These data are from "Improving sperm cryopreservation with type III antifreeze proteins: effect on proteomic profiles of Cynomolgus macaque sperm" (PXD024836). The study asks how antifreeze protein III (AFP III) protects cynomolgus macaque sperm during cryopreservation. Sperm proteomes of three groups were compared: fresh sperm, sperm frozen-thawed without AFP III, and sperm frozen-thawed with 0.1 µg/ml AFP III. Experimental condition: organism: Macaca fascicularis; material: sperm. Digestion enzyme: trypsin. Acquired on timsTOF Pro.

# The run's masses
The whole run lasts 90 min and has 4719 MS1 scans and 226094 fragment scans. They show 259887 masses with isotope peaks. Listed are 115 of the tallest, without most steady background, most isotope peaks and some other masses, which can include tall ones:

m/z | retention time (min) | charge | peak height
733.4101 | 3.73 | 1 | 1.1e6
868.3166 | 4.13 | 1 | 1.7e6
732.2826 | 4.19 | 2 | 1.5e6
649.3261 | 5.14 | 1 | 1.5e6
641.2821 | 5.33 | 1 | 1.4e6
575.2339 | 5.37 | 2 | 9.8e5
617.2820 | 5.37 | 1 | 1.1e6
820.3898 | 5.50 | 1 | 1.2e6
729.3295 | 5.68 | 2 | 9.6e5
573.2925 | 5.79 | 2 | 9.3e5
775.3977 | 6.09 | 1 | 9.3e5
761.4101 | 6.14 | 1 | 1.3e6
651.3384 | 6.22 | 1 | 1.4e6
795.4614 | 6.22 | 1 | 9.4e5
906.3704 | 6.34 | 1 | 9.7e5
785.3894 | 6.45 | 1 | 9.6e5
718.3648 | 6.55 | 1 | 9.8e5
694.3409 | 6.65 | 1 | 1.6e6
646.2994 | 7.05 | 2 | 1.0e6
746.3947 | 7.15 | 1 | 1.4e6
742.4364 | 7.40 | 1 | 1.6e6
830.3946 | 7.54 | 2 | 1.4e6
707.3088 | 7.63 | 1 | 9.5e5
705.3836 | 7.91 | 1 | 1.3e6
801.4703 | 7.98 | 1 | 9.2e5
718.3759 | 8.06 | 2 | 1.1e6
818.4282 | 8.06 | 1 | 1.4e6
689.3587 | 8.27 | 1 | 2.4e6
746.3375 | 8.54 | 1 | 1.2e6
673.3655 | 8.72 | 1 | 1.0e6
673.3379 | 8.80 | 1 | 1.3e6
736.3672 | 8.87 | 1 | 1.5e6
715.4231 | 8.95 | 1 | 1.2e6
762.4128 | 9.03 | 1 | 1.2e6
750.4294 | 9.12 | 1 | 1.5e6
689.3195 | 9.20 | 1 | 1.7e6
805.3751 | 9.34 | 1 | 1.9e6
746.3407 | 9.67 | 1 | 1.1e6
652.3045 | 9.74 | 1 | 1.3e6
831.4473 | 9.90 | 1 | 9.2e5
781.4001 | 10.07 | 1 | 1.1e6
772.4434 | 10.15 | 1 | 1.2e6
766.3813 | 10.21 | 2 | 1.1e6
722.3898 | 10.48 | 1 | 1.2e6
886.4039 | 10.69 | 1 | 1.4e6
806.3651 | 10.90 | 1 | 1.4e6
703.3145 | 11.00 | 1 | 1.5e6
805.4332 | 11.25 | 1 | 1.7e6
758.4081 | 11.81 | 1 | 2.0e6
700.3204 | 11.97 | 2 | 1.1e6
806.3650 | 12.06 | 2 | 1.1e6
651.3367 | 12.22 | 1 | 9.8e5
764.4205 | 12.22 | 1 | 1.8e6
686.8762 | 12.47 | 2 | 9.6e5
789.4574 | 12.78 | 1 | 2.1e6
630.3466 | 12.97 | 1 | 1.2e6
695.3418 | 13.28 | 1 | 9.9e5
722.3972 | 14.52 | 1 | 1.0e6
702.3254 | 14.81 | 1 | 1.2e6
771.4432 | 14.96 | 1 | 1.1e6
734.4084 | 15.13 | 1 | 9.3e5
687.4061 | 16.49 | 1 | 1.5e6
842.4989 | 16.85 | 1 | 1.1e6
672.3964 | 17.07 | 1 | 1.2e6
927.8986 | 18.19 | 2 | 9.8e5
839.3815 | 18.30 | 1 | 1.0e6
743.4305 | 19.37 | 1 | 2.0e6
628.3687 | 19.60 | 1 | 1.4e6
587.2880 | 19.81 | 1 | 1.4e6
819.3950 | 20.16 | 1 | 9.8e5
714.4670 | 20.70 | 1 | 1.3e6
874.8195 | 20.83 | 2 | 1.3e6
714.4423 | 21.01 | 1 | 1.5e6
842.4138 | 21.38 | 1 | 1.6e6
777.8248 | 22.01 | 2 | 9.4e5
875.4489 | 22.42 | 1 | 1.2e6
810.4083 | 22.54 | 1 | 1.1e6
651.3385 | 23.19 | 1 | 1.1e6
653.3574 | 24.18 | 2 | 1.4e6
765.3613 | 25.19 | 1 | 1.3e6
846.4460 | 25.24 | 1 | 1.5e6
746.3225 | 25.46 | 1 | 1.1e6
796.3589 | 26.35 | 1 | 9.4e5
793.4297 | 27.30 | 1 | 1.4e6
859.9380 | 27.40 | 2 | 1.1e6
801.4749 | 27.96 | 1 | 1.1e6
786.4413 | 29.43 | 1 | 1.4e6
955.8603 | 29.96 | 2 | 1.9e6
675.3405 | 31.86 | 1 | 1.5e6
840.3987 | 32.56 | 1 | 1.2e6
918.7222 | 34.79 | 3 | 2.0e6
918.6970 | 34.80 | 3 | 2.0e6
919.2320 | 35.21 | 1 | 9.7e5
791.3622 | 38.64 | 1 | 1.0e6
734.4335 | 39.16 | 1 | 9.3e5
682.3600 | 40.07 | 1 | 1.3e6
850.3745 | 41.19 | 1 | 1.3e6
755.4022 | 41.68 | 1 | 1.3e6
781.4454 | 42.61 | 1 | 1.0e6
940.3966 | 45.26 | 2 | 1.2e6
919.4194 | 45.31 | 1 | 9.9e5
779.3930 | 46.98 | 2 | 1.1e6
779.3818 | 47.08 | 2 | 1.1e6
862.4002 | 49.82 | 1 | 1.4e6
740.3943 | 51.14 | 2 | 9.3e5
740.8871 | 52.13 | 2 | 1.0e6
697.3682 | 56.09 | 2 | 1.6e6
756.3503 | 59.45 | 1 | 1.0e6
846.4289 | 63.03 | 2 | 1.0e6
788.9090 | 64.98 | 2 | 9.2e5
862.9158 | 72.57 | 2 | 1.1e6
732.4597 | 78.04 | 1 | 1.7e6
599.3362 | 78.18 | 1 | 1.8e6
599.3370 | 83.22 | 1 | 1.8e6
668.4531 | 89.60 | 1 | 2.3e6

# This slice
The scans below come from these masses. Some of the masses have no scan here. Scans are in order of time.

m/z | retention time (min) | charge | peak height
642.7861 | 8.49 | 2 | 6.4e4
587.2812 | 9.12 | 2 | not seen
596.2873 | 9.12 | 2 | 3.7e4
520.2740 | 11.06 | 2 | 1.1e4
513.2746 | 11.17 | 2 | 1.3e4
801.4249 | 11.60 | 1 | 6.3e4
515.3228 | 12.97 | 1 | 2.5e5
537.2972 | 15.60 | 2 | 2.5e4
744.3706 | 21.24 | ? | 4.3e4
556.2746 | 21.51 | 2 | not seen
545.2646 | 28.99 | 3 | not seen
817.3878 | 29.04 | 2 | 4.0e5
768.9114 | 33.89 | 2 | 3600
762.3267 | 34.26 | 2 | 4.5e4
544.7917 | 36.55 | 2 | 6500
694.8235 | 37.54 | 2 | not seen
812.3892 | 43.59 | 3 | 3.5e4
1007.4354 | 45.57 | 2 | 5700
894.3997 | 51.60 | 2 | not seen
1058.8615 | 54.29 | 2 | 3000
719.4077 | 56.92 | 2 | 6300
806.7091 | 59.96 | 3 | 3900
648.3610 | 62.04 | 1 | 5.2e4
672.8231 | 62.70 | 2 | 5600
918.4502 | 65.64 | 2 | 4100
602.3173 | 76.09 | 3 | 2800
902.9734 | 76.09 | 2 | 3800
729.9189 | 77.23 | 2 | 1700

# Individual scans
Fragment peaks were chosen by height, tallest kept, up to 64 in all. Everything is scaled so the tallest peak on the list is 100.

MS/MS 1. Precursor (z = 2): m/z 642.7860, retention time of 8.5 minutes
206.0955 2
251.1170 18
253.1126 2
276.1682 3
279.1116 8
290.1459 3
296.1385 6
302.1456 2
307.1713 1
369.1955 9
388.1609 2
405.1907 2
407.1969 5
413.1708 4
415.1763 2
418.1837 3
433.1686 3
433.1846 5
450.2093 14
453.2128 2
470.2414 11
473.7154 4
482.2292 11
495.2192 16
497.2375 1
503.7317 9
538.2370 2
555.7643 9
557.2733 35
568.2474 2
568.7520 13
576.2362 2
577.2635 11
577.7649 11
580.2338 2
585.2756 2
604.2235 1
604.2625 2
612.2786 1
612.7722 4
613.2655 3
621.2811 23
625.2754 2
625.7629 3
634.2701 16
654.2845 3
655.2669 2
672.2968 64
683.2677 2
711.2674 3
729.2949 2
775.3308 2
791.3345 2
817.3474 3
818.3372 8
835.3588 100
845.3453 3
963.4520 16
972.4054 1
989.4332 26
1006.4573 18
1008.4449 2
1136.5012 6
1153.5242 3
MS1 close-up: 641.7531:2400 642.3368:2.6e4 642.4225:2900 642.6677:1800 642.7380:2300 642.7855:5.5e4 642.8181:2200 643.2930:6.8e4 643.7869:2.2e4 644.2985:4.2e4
Peak identities: nothing assigned
Peptide: not identified

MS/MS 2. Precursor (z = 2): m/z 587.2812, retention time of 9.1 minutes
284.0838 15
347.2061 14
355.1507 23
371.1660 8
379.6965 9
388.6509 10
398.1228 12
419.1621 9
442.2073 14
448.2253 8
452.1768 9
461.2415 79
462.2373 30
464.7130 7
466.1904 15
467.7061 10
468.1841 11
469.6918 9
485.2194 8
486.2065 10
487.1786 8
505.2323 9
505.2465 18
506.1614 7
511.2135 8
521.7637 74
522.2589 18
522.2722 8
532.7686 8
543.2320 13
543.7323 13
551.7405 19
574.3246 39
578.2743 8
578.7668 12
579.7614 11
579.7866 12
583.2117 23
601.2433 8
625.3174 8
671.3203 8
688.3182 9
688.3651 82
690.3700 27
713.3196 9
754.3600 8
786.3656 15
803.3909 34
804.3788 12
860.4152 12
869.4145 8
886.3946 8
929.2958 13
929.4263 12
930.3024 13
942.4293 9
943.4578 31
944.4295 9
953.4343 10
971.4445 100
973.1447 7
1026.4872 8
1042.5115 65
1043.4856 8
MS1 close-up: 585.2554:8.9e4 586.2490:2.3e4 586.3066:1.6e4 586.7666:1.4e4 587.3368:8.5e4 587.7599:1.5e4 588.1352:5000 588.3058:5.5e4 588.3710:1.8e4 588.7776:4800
Peak identities: 347.2061 = y3 +TAR; 461.2415 = y4 +N; 574.3246 = y5 +I; 688.3651 = y6 +N; 803.3909 = y7 +D; 860.4152 = y8 +G; 943.4578 = y9 +T(-18.01); 1042.5115 = y10 +V; 521.7637 = y10²⁺; 371.1660 = b4; 713.3196 = b7 +DNI; 786.3656 = y7-NH3; 468.1841 = b5-H2O; 583.2117 = b6-NH3; 578.2743 = parent-H2O²⁺; 578.7668 = parent-NH3²⁺
Peptide: MVT(-18.01)GDNINTAR
Assignment confidence: 90%
Not ruled out: none

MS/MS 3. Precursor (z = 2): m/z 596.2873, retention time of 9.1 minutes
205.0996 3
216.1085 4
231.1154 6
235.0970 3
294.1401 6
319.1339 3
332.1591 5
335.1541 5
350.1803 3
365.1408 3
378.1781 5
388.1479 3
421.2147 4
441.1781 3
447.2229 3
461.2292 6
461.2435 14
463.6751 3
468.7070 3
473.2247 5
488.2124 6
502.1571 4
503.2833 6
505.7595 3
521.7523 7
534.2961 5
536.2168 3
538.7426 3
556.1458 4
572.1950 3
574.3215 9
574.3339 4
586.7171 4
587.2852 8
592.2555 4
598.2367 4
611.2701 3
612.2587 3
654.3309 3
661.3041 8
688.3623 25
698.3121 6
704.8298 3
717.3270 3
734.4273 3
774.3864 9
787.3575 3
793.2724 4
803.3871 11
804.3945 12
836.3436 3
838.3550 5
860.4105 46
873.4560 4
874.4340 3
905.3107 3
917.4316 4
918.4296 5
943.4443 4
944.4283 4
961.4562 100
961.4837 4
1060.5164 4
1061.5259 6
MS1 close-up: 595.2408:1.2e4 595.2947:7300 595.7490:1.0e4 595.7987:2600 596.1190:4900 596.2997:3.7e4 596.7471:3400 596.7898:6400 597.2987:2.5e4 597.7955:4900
Compared with scan 2, the neutral mass is about 18.01 Da heavier. Recurring here: that scan's y4, y5, y6, y7 and y8. Shifted by that mass: that scan's y9 to 961.4562, y10 to 1060.5164.
Peak identities: 461.2435 = y4; 574.3339 = y5 +I; 688.3623 = y6 +N; 803.3871 = y7 +D; 860.4105 = y8 +G; 961.4562 = y9 +T; 1060.5164 = y10 +V; 231.1154 = b2 +MV; 332.1591 = b3 +T; 943.4443 = y9-H2O; 944.4283 = y9-NH3; 521.7523 = y10-H2O²⁺; 587.2852 = parent-H2O²⁺; 804.3945 = y7 M+1
Peptide: MVTGDNINTAR
Assignment confidence: 99%
Not ruled out: none

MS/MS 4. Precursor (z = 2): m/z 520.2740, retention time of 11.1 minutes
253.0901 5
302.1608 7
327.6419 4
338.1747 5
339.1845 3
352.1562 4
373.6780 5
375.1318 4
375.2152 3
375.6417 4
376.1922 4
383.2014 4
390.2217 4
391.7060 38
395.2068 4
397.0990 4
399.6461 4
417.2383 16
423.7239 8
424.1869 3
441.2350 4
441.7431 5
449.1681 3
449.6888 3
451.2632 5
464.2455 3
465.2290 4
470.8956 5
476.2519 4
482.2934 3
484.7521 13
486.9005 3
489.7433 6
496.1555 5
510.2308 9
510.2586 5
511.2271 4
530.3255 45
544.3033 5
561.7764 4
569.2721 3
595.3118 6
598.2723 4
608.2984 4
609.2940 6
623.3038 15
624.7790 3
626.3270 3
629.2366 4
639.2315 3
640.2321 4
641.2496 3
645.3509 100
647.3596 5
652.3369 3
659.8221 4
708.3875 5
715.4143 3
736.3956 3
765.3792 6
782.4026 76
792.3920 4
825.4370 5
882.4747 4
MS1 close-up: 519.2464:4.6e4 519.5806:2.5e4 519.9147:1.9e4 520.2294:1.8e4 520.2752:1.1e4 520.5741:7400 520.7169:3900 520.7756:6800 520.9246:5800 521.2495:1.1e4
Peak identities: 417.2383 = y3 +IER; 530.3255 = y4 +I; 645.3509 = y5 +D; 782.4026 = y6 +H; 391.7060 = y6²⁺; 441.2350 = y7²⁺ +V; 484.7521 = y8²⁺ +S; 395.2068 = b4; 510.2308 = b5 +D; 623.3038 = b6 +I; 736.3956 = b7 +I; 765.3792 = y6-NH3; 383.2014 = y6-NH3²⁺; 476.2519 = y8-NH3²⁺; 595.3118 = a6; 253.0901 = int HD; 352.1562 = int VHD
Peptide: ASVHDIIER
Assignment confidence: 99%
Not ruled out: none

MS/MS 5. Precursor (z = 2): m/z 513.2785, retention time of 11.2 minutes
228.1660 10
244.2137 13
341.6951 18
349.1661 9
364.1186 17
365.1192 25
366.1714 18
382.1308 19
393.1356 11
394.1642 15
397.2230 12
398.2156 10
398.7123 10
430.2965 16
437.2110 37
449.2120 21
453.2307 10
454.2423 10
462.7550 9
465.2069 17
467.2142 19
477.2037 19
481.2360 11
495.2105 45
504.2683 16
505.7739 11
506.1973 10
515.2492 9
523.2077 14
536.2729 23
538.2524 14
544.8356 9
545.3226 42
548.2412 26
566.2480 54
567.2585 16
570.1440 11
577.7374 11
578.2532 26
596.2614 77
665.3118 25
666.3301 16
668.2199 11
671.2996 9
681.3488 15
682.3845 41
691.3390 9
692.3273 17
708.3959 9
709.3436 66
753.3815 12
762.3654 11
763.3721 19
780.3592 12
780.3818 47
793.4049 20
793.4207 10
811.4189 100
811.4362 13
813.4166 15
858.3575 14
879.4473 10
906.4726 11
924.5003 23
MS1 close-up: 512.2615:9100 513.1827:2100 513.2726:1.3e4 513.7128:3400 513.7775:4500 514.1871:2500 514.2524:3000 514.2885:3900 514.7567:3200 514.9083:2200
Peak identities: 430.2965 = y4; 545.3226 = y5 +D; 682.3845 = y6 +H; 341.6951 = y6²⁺; 811.4189 = y7 +E; 924.5003 = y8 +L; 462.7550 = y8²⁺; 481.2360 = b4; 596.2614 = b5 +D; 709.3436 = b6 +L; 780.3818 = b7 +A; 879.4473 = b8 +V; 228.1660 = y2-H2O; 793.4207 = y7-H2O; 454.2423 = y8-NH3²⁺; 578.2532 = b5-H2O; 691.3390 = b6-H2O; 762.3654 = b7-H2O; 681.3488 = a6; 504.2683 = parent-H2O²⁺; 364.1186 = int EHD-H2O; 366.1714 = int HDL; 382.1308 = int EHD; 437.2110 = int HDLA
Peptide: TLEHDLAVK
Assignment confidence: 99%
Not ruled out: none

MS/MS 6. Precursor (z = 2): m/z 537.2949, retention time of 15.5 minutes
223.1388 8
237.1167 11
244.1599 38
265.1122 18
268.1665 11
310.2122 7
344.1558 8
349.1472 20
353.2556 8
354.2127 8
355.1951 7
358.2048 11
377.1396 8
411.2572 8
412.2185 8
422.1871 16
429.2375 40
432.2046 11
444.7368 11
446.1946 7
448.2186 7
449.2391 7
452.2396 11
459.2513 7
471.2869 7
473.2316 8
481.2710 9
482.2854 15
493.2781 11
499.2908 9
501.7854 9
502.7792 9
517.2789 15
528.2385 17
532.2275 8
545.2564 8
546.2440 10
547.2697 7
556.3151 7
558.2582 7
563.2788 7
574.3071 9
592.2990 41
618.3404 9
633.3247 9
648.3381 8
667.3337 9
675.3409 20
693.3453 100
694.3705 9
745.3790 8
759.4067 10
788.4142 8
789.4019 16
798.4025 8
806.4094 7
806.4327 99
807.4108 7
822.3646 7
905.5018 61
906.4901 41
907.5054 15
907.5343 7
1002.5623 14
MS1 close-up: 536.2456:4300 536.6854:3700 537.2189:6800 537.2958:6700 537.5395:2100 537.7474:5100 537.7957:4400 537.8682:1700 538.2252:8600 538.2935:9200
Peak identities: 244.1599 = y2 +PK; 429.2375 = y4 +GQ; 592.2990 = y5 +Y; 693.3453 = y6 +T; 806.4327 = y7 +L; 905.5018 = y8 +V; 1002.5623 = y9 +P; 501.7854 = y9²⁺; 268.1665 = b3 +APV; 482.2854 = b5 +LT; 354.2127 = y3-H2O; 355.1951 = y3-NH3; 412.2185 = y4-NH3; 675.3409 = y6-H2O; 788.4142 = y7-H2O; 789.4019 = y7-NH3; 444.7368 = y8-NH3²⁺; 493.2781 = y9-NH3²⁺; 310.2122 = int PVL; 349.1472 = int YGQ; 411.2572 = int PVLT
Peptide: APVLTYGQPK
Assignment confidence: 99%
Not ruled out: none

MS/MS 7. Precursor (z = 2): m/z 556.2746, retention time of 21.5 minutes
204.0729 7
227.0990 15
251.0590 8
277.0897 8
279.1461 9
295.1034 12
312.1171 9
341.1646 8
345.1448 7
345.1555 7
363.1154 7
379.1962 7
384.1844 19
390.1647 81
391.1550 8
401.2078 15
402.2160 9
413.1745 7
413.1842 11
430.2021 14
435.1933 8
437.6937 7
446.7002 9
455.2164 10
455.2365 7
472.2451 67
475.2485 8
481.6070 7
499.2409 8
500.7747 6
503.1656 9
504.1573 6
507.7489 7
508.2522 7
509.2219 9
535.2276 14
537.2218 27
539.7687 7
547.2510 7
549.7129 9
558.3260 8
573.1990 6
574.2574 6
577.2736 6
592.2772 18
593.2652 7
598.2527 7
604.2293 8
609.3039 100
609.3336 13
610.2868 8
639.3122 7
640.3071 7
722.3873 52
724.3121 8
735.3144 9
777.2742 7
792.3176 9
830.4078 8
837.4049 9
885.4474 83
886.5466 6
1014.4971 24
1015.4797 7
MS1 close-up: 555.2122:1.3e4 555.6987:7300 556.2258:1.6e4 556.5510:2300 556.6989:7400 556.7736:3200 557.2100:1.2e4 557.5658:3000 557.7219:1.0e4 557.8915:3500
Peak identities: 401.2078 = y3 +PER; 472.2451 = y4 +A; 609.3039 = y5 +H; 722.3873 = y6 +I; 885.4474 = y7 +Y; 1014.4971 = y8 +E; 507.7489 = y8²⁺; 227.0990 = b2 +PE; 390.1647 = b3 +Y; 640.3071 = b5 +IH; 384.1844 = y3-NH3; 455.2164 = y4-NH3; 592.2772 = y5-NH3; 499.2409 = y8-NH3²⁺; 435.1933 = int HAPE; 508.2522 = y8²⁺ M+1
Peptide: PEYIHAPER
Assignment confidence: 99%
Not ruled out: none

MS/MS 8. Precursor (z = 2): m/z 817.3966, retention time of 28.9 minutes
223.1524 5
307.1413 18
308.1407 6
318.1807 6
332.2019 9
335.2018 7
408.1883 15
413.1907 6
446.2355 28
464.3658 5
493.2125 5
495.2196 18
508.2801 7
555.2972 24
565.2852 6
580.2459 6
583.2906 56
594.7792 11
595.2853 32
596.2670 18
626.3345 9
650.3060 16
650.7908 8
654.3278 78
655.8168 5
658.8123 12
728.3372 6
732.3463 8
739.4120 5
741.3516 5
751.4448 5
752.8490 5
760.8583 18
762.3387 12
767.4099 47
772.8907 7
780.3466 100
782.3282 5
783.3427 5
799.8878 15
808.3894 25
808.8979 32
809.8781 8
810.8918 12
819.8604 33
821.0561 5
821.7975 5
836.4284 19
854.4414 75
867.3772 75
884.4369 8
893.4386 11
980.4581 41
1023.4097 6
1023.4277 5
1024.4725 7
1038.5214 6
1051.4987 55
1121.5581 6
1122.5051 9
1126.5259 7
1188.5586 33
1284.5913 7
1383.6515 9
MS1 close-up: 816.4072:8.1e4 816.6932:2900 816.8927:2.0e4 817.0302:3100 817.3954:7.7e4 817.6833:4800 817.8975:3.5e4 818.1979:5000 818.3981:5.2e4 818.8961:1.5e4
Peak identities: 307.1413 = y2 +C(+57.02)K; 408.1883 = y3 +T; 495.2196 = y4 +S; 596.2670 = y5 +T; 780.3466 = y7 +PS; 867.3772 = y8 +S; 980.4581 = y9 +L; 1051.4987 = y10 +A; 1188.5586 = y11 +H; 594.7792 = y11²⁺; 658.8123 = y12²⁺ +Q; 732.3463 = y13²⁺ +F; 760.8583 = y14²⁺ +G; 318.1807 = b3 +LGF; 446.2355 = b4 +Q; 583.2906 = b5 +H; 654.3278 = b6 +A; 767.4099 = b7 +L; 854.4414 = b8 +S; 1038.5214 = b10 +PS; 762.3387 = y7-H2O; 650.3060 = y12-NH3²⁺; 565.2852 = b5-H2O; 836.4284 = b8-H2O; 1121.5581 = b11-H2O; 655.8168 = b13-NH3²⁺; 555.2972 = a5; 626.3345 = a6; 808.3894 = parent-H2O²⁺; 413.1907 = int FQH; 808.8979 = parent-H2O²⁺ M+1
Peptide: LGFQHALSPSTSTC(+57.02)K
Assignment confidence: 99%
Not ruled out: none

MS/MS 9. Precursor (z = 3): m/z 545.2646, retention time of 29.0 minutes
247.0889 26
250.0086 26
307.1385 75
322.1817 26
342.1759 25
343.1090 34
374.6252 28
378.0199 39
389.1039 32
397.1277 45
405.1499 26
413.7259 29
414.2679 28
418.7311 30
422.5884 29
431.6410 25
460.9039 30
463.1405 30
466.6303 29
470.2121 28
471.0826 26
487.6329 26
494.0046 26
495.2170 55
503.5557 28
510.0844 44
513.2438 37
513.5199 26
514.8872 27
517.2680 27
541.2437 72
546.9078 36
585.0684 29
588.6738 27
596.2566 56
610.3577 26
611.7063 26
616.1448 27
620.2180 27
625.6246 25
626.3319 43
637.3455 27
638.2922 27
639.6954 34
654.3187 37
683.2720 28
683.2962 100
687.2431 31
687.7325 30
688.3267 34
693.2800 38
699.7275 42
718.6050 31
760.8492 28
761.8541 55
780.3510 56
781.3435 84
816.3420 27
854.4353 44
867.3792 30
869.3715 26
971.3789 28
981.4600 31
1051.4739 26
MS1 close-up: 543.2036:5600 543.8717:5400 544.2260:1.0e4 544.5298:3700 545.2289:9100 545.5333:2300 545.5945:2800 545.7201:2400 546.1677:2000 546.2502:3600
Same neutral mass as scan 8, at another charge and at about the same time. The peaks in common include that scan's b6, b8, y2, y4, y5, y7, y8 and y14²⁺.
Peak identities: 307.1385 = y2 +C(+57.02)K; 495.2170 = y4 +ST; 596.2566 = y5 +T; 683.2962 = y6 +S; 780.3510 = y7 +P; 867.3792 = y8 +S; 760.8492 = y14²⁺; 654.3187 = b6; 854.4353 = b8 +LS; 626.3319 = a6
Peptide: LGFQHALSPSTSTC(+57.02)K
Assignment confidence: 90%
Not ruled out: none

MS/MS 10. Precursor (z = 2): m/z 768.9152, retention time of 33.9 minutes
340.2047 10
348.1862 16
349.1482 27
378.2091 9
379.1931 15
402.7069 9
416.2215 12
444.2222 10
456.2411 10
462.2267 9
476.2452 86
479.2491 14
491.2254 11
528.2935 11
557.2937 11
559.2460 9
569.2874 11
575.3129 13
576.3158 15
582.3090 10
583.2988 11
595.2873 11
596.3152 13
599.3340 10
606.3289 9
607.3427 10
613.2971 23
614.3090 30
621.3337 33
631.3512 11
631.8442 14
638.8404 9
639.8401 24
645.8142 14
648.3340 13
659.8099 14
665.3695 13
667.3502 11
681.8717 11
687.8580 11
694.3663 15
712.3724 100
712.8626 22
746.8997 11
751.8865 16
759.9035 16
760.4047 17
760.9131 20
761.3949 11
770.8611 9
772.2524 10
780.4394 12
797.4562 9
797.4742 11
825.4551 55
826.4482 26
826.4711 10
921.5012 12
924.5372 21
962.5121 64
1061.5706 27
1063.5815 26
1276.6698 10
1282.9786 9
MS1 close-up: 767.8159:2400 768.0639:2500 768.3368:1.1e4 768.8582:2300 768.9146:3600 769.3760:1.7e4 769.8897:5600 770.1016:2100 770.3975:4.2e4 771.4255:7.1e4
Peak identities: 379.1931 = y3 +TMK; 476.2452 = y4 +P; 613.2971 = y5 +H; 962.5121 = y8 +HIV; 1276.6698 = y11 +SNL; 638.8404 = y11²⁺; 348.1862 = b3 +IFS; 462.2267 = b4 +N; 575.3129 = b5 +L; 712.3724 = b6 +H; 825.4551 = b7 +I; 924.5372 = b8 +V; 1061.5706 = b9 +H; 595.2873 = y5-H2O; 444.2222 = b4-H2O; 557.2937 = b5-H2O; 694.3663 = b6-H2O; 621.3337 = b11-H2O²⁺; 797.4562 = a7; 759.9035 = parent-H2O²⁺; 760.4047 = parent-NH3²⁺; 349.1482 = int FSN; 760.9131 = parent-NH3²⁺ M+1
Peptide: IFSNLHIVHPTMK
Assignment confidence: 99%
Not ruled out: none

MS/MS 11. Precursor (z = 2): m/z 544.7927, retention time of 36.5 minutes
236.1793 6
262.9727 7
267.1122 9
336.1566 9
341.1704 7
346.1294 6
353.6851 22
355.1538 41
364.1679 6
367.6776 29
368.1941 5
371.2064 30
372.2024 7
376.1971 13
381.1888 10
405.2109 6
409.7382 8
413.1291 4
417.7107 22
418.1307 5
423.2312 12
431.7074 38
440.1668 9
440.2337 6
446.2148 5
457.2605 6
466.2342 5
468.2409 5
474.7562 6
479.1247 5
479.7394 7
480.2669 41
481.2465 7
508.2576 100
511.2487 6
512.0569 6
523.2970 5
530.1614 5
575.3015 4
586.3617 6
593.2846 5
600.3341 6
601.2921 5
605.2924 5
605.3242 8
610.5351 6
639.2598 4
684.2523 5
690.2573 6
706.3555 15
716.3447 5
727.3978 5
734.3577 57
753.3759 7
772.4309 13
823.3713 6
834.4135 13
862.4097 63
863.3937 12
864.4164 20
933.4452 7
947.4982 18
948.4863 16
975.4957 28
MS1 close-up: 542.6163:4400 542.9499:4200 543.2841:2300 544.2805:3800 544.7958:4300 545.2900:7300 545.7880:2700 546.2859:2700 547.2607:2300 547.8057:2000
Peak identities: nothing assigned
Peptide: no reliable match

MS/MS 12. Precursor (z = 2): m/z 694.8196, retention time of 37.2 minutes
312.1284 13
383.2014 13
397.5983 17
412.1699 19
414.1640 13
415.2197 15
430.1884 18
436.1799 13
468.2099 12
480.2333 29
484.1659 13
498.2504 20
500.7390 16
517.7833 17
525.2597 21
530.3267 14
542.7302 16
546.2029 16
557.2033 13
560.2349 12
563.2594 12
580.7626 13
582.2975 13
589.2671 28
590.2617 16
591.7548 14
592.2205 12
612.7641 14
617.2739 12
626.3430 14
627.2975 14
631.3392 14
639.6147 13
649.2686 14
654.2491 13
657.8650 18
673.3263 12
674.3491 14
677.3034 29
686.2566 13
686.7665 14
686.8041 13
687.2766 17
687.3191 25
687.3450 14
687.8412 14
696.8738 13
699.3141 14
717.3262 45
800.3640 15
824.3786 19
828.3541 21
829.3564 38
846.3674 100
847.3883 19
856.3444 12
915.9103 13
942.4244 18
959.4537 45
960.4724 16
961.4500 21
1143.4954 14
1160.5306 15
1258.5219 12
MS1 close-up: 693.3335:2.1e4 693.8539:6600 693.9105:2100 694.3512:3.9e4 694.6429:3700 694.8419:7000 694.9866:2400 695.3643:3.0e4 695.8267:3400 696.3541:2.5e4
Peak identities: 589.2671 = y5; 717.3262 = y6 +Q; 846.3674 = y7 +E; 959.4537 = y8 +I; 480.2333 = y8²⁺; 1160.5306 = y10 +SN; 580.7626 = y10²⁺; 430.1884 = b4; 800.3640 = b7 +IEQ; 699.3141 = y6-H2O; 828.3541 = y7-H2O; 829.3564 = y7-NH3; 942.4244 = y8-NH3; 1143.4954 = y10-NH3; 1258.5219 = y11-NH3; 412.1699 = b4-H2O; 525.2597 = b5-H2O; 612.7641 = b11-H2O²⁺; 312.1284 = int SSH
Peptide: IDSNIEQMSSHK
Assignment confidence: 80%
Not ruled out: anything else, 20%

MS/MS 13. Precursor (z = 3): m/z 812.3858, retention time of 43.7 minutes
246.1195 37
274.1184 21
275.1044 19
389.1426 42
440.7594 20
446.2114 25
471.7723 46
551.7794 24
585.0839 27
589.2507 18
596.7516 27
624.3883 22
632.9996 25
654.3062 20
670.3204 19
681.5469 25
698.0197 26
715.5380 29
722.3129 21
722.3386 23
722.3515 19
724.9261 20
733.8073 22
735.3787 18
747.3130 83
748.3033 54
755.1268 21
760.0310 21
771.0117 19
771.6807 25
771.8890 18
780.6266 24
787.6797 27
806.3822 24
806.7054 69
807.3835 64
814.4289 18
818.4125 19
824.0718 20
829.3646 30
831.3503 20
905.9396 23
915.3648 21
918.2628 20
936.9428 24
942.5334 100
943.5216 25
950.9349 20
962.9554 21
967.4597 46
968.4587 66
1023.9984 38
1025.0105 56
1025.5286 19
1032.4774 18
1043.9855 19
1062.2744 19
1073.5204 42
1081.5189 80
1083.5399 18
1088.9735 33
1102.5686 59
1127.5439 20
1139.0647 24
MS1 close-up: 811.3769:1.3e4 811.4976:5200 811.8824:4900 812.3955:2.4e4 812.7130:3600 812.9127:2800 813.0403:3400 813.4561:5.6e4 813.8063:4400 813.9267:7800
Peak identities: 942.5334 = y8; 471.7723 = y8²⁺; 1102.5686 = y9 +C(+57.02); 551.7794 = y9²⁺; 967.4597 = y16²⁺; 1023.9984 = y17²⁺ +L; 274.1184 = b2 +C(+57.02)L; 389.1426 = b3 +D; 589.2507 = b5 +LS; 831.3503 = b7 +QN; 1081.5189 = b9 +HL; 747.3130 = b12²⁺ +DHC(+57.02); 246.1195 = a2; 806.3822 = parent-H2O³⁺; 806.7054 = parent-NH3³⁺
Peptide: C(+57.02)LDLSQNHLDHC(+57.02)PLQIC(+57.02)ALK
Assignment confidence: 90%
Not ruled out: none

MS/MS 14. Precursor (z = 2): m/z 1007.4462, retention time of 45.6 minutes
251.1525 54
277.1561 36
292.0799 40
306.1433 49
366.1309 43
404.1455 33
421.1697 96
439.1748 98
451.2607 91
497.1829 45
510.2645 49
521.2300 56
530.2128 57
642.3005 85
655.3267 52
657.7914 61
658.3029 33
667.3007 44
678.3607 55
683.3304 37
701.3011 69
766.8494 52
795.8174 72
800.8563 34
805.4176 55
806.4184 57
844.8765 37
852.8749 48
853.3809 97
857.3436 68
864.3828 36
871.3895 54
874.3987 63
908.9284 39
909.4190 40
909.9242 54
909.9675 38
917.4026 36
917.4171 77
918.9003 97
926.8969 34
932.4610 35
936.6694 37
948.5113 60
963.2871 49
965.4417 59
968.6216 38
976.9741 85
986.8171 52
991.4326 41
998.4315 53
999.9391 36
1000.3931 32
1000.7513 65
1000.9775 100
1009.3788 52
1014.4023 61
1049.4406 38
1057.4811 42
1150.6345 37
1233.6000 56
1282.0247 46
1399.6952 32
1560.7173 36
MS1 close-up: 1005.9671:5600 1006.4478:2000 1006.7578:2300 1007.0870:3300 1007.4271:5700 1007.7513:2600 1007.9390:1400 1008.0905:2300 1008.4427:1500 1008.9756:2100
Peak identities: 439.1748 = y3 +EQY; 701.3011 = y5 +YV; 1049.4406 = y8 +SNF; 251.1525 = b2 +LH; 451.2607 = b4 +LS; 805.4176 = b7 +PEQ; 965.4417 = b8 +C(+57.02); 852.8749 = b14²⁺; 421.1697 = y3-H2O; 521.2300 = y4-NH3; 998.4315 = parent-H2O²⁺; 806.4184 = b7 M+1; 853.3809 = b14²⁺ M+1
Peptide: LHLSPEQC(+57.02)SNFYVEQY
Assignment confidence: 45%
Not ruled out: anything else, 55%

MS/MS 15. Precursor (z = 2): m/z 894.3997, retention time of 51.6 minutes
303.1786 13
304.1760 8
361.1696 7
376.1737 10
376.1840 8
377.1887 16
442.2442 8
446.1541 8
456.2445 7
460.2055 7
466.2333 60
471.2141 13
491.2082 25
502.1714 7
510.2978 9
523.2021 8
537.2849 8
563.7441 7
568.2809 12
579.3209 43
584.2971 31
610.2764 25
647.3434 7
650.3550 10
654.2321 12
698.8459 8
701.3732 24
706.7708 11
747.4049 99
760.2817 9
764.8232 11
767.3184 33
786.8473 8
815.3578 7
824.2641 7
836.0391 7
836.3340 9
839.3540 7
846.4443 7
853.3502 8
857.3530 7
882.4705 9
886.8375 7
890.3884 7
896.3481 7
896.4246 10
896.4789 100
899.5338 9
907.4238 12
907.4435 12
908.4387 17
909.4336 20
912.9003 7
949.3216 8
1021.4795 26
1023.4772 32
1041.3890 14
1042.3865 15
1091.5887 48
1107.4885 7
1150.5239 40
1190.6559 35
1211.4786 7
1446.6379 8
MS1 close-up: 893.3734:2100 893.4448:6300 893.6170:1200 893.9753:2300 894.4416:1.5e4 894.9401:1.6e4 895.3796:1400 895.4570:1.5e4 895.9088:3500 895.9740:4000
Peak identities: 303.1786 = y2 +QR; 466.2333 = y3 +Y; 579.3209 = y4 +L; 650.3550 = y5 +A; 747.4049 = y6 +P; 907.4435 = y7 +C(+57.02); 1021.4795 = y8 +N; 1150.5239 = y9 +E; 376.1840 = b3 +FLD; 491.2082 = b4 +D; 767.3184 = b6 +FE; 1041.3890 = b8 +NC(+57.02); 1042.3865 = b8 M+1
Peptide: FLDDFENC(+57.02)PALYQR
Assignment confidence: 99%
Not ruled out: none

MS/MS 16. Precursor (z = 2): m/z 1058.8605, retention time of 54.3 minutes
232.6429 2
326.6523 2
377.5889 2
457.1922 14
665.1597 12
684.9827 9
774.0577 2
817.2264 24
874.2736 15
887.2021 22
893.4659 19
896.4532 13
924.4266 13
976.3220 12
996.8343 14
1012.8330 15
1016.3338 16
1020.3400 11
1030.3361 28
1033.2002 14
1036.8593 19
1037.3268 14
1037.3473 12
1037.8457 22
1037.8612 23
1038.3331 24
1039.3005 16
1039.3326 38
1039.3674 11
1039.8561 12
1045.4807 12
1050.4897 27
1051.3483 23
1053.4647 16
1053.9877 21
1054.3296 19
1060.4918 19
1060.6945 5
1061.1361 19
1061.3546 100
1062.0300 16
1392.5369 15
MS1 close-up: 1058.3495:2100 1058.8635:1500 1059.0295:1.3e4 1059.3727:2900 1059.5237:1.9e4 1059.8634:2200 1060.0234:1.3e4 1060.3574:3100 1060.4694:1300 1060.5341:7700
Peak identities: nothing assigned
Peptide: unidentified

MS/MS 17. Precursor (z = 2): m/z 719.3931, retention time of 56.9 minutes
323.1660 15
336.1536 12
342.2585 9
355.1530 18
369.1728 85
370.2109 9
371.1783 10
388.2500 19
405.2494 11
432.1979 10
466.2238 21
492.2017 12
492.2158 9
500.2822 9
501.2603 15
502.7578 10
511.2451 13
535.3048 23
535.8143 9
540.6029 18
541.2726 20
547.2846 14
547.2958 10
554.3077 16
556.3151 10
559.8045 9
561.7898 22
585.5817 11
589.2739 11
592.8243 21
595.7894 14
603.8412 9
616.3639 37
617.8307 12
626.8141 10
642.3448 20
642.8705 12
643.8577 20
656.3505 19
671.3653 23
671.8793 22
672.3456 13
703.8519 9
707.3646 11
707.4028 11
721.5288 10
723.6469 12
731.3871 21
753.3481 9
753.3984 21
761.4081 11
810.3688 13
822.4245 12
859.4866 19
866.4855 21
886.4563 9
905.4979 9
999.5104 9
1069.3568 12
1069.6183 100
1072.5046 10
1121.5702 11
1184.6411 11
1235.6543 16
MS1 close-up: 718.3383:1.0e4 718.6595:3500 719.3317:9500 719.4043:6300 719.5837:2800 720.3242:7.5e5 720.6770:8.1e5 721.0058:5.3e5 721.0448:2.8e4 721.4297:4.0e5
Peak identities: 388.2500 = y4; 616.3639 = y6 +VE; 731.3871 = y7 +D; 859.4866 = y8 +K; 1069.6183 = y10 +PL; 535.3048 = y10²⁺; 1184.6411 = y11 +D; 592.8243 = y11²⁺; 369.1728 = b4; 466.2238 = b5 +P; 707.4028 = b7 +LK; 822.4245 = b8 +D; 1121.5702 = b11 +VEA; 617.8307 = b12²⁺ +L
Peptide: PGVDPLKDVEALGK
Assignment confidence: 99%
Not ruled out: none

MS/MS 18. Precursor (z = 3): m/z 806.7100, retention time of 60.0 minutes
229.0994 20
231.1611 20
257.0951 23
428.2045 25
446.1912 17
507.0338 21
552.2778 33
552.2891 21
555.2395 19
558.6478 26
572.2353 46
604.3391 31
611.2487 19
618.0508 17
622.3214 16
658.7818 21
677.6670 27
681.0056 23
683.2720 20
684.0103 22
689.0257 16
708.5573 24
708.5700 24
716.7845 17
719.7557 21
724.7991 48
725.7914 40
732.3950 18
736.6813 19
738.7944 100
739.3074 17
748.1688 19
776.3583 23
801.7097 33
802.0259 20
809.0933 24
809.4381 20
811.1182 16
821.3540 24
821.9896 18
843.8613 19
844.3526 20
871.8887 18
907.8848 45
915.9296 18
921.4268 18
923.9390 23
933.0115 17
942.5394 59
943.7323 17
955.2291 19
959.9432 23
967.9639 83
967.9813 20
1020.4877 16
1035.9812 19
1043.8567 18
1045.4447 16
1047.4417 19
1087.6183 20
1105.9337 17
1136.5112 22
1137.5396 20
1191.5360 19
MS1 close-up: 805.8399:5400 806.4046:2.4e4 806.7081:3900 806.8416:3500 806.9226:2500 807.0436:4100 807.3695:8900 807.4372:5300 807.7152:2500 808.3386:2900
Peak identities: 604.3391 = y5; 732.3950 = y6 +Q; 942.5394 = y8 +PL; 923.9390 = y15²⁺; 257.0951 = b2 +C(+39.99)L; 572.2353 = b5 +DLS; 658.7818 = b11²⁺; 738.7944 = b12²⁺ +C(+57.02); 843.8613 = b14²⁺ +PL; 907.8848 = b15²⁺ +Q; 1136.5112 = b19²⁺; 683.2720 = b6-NH3; 1047.4417 = b9-NH3; 229.0994 = a2
Peptide: C(+39.99)LDLSQNHLDHC(+57.02)PLQIC(+57.02)ALK
Assignment confidence: 40%
Not ruled out: anything else, 60%

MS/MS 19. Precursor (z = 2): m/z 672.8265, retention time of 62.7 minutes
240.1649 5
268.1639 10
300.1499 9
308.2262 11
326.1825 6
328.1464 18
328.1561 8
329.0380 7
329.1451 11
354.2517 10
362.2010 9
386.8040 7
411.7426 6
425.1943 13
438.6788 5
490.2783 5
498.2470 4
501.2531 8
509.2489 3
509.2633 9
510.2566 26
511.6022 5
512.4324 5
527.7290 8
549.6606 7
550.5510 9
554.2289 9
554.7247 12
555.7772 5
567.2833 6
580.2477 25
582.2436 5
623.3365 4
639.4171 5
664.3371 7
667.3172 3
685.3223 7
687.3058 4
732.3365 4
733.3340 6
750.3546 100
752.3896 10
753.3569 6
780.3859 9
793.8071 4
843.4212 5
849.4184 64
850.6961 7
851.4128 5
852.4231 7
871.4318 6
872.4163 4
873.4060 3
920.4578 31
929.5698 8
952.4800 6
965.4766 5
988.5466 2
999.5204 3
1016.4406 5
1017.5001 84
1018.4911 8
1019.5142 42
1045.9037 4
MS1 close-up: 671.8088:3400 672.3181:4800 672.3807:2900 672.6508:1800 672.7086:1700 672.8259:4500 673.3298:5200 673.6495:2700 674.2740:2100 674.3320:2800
Peak identities: 580.2477 = y4; 750.3546 = y6 +GL; 849.4184 = y7 +V; 920.4578 = y8 +A; 1017.5001 = y9 +P; 509.2633 = y9²⁺; 328.1464 = b3 +(+42.01)-GDI; 425.1943 = b4 +P; 852.4231 = b9; 732.3365 = y6-H2O; 733.3340 = y6-NH3; 300.1499 = a3; 268.1639 = int PAV
Peptide: (+42.01)-GDIPAVGLSC(+57.02)WK
Assignment confidence: 90%
Not ruled out: none

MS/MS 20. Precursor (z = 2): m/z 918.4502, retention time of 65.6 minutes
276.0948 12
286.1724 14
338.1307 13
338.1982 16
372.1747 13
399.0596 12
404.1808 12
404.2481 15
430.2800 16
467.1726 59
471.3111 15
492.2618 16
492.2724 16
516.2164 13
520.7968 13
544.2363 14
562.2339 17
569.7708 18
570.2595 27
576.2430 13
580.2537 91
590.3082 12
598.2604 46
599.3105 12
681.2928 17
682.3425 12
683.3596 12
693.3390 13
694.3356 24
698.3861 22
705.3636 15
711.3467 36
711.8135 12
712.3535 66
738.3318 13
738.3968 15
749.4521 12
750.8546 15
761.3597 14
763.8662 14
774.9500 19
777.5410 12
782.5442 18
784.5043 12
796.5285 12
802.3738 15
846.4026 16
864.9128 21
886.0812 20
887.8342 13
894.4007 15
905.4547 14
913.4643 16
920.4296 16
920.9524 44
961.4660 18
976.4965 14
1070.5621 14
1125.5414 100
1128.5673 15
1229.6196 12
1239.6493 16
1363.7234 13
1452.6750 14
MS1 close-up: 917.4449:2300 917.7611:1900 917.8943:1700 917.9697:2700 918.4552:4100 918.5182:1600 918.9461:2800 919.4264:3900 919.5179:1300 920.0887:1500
Peak identities: 599.3105 = y5; 913.4643 = y9; 1125.5414 = y11 +PD; 598.2604 = b5; 711.3467 = b6 +L; 338.1307 = b3-H2O; 467.1726 = b4-H2O; 580.2537 = b5-H2O; 693.3390 = b6-H2O
Peptide: EPEELLPDSGAVFTFGK
Assignment confidence: 90%
Not ruled out: none

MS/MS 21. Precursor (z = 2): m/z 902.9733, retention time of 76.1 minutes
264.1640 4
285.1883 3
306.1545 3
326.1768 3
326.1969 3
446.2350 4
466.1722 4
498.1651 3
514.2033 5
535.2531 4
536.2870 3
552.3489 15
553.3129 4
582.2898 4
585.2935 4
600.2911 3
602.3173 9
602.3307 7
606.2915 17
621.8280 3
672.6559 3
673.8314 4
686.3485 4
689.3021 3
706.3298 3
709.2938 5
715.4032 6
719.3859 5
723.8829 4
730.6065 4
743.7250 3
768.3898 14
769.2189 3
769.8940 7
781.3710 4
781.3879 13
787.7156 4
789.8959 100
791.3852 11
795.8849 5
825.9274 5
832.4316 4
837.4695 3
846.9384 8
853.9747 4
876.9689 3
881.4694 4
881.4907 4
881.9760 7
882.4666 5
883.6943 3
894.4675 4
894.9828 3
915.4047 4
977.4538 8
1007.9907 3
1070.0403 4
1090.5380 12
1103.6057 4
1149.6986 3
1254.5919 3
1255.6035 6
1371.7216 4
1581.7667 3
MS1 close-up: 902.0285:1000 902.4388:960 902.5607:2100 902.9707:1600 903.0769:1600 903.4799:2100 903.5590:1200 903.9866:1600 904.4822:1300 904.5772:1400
Peak identities: 306.1545 = y2 +MR; 535.2531 = y4 +TQ; 606.2915 = y5 +A; 719.3859 = y6 +I; 977.4538 = y8 +EE; 1090.5380 = y9 +L; 789.8959 = y13²⁺; 552.3489 = b5; 715.4032 = b6 +Y; 1371.7216 = b12; 781.3879 = y13-NH3²⁺; 894.4675 = parent-NH3²⁺; 326.1768 = int PGK(+43.01); 602.3173 = int PGK(+43.01)YL
Peptide: ILPGK(+43.01)YLEEIATQMR
Assignment confidence: 85%
Not ruled out: anything else, 15%

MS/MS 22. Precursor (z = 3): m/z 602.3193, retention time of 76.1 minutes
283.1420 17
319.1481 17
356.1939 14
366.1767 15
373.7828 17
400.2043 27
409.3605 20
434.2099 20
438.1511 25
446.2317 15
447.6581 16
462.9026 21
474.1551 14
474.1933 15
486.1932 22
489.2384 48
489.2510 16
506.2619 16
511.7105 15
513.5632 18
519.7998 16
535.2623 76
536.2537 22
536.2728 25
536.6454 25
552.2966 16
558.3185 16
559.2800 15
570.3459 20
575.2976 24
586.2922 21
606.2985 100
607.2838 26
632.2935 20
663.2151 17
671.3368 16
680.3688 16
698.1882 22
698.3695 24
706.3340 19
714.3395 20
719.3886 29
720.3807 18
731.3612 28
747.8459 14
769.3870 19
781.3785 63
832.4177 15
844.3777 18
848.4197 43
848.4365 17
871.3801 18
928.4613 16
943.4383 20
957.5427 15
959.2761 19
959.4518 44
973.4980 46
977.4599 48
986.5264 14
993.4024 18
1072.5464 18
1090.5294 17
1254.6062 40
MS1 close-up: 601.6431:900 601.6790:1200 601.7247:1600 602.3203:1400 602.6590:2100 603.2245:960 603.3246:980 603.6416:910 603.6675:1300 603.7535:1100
Peak identities: 434.2099 = y3 +QMR; 535.2623 = y4 +T; 606.2985 = y5 +A; 719.3886 = y6 +I; 848.4365 = y7 +E; 977.4599 = y8 +E; 489.2384 = y8²⁺; 957.5427 = b8; 959.4518 = y8-H2O; 1072.5464 = y9-H2O; 781.3785 = y13-NH3²⁺
Peptide: ILPGK(+43.01)YLEEIATQMR
Assignment confidence: 35%
Not ruled out: anything else, 65%

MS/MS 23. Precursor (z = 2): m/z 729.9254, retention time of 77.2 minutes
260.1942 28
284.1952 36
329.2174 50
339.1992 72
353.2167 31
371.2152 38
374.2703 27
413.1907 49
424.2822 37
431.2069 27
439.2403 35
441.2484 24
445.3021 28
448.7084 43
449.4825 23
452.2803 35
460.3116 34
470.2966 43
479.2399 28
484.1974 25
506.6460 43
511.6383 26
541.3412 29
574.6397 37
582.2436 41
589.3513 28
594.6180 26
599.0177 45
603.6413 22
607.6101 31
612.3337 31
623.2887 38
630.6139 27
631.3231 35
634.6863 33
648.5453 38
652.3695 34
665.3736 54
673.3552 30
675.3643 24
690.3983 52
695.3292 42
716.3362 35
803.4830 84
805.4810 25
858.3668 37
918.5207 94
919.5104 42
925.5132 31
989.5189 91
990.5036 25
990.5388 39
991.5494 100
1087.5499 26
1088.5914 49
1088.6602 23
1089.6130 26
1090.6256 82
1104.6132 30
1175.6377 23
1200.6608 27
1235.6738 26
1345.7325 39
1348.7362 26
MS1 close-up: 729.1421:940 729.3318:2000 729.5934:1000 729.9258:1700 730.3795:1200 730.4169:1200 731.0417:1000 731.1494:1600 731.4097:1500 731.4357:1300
Peak identities: 260.1942 = y2 +LK; 460.3116 = y4 +SI; 589.3513 = y5 +E; 690.3983 = y6 +T; 803.4830 = y7 +L; 918.5207 = y8 +D; 1175.6377 = y11 +SVA; 1345.7325 = y13 +GL; 284.1952 = b3 +IGL; 470.2966 = b5 +SV; 541.3412 = b6 +A; 353.2167 = b4-H2O; 452.2803 = b5-H2O
Peptide: IGLSVADLTESILK
Assignment confidence: 90%
Not ruled out: none

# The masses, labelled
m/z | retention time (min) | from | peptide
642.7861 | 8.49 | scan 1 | unassigned
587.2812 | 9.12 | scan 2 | MVT(-18.01)GDNINTAR
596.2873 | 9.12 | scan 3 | MVTGDNINTAR
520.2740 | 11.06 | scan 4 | ASVHDIIER
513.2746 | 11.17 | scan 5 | TLEHDLAVK
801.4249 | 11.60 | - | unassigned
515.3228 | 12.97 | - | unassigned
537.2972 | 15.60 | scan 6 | APVLTYGQPK
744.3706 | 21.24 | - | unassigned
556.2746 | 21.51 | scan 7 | PEYIHAPER
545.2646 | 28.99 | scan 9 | LGFQHALSPSTSTC(+57.02)K
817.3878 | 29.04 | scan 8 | LGFQHALSPSTSTC(+57.02)K
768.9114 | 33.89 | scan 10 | IFSNLHIVHPTMK
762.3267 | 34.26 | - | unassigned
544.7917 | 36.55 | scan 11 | unassigned
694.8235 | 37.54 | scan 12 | IDSNIEQMSSHK (uncertain)
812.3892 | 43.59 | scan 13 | C(+57.02)LDLSQNHLDHC(+57.02)PLQIC(+57.02)ALK
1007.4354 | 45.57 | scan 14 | LHLSPEQC(+57.02)SNFYVEQY (only a guess)
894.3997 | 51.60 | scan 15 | FLDDFENC(+57.02)PALYQR
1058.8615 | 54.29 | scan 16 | unassigned
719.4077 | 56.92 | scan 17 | PGVDPLKDVEALGK
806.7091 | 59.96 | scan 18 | C(+39.99)LDLSQNHLDHC(+57.02)PLQIC(+57.02)ALK (only a guess)
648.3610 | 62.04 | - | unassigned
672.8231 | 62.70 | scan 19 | (+42.01)-GDIPAVGLSC(+57.02)WK
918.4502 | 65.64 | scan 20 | EPEELLPDSGAVFTFGK
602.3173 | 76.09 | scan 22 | ILPGK(+43.01)YLEEIATQMR (only a guess)
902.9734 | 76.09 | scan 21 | ILPGK(+43.01)YLEEIATQMR
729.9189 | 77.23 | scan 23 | IGLSVADLTESILK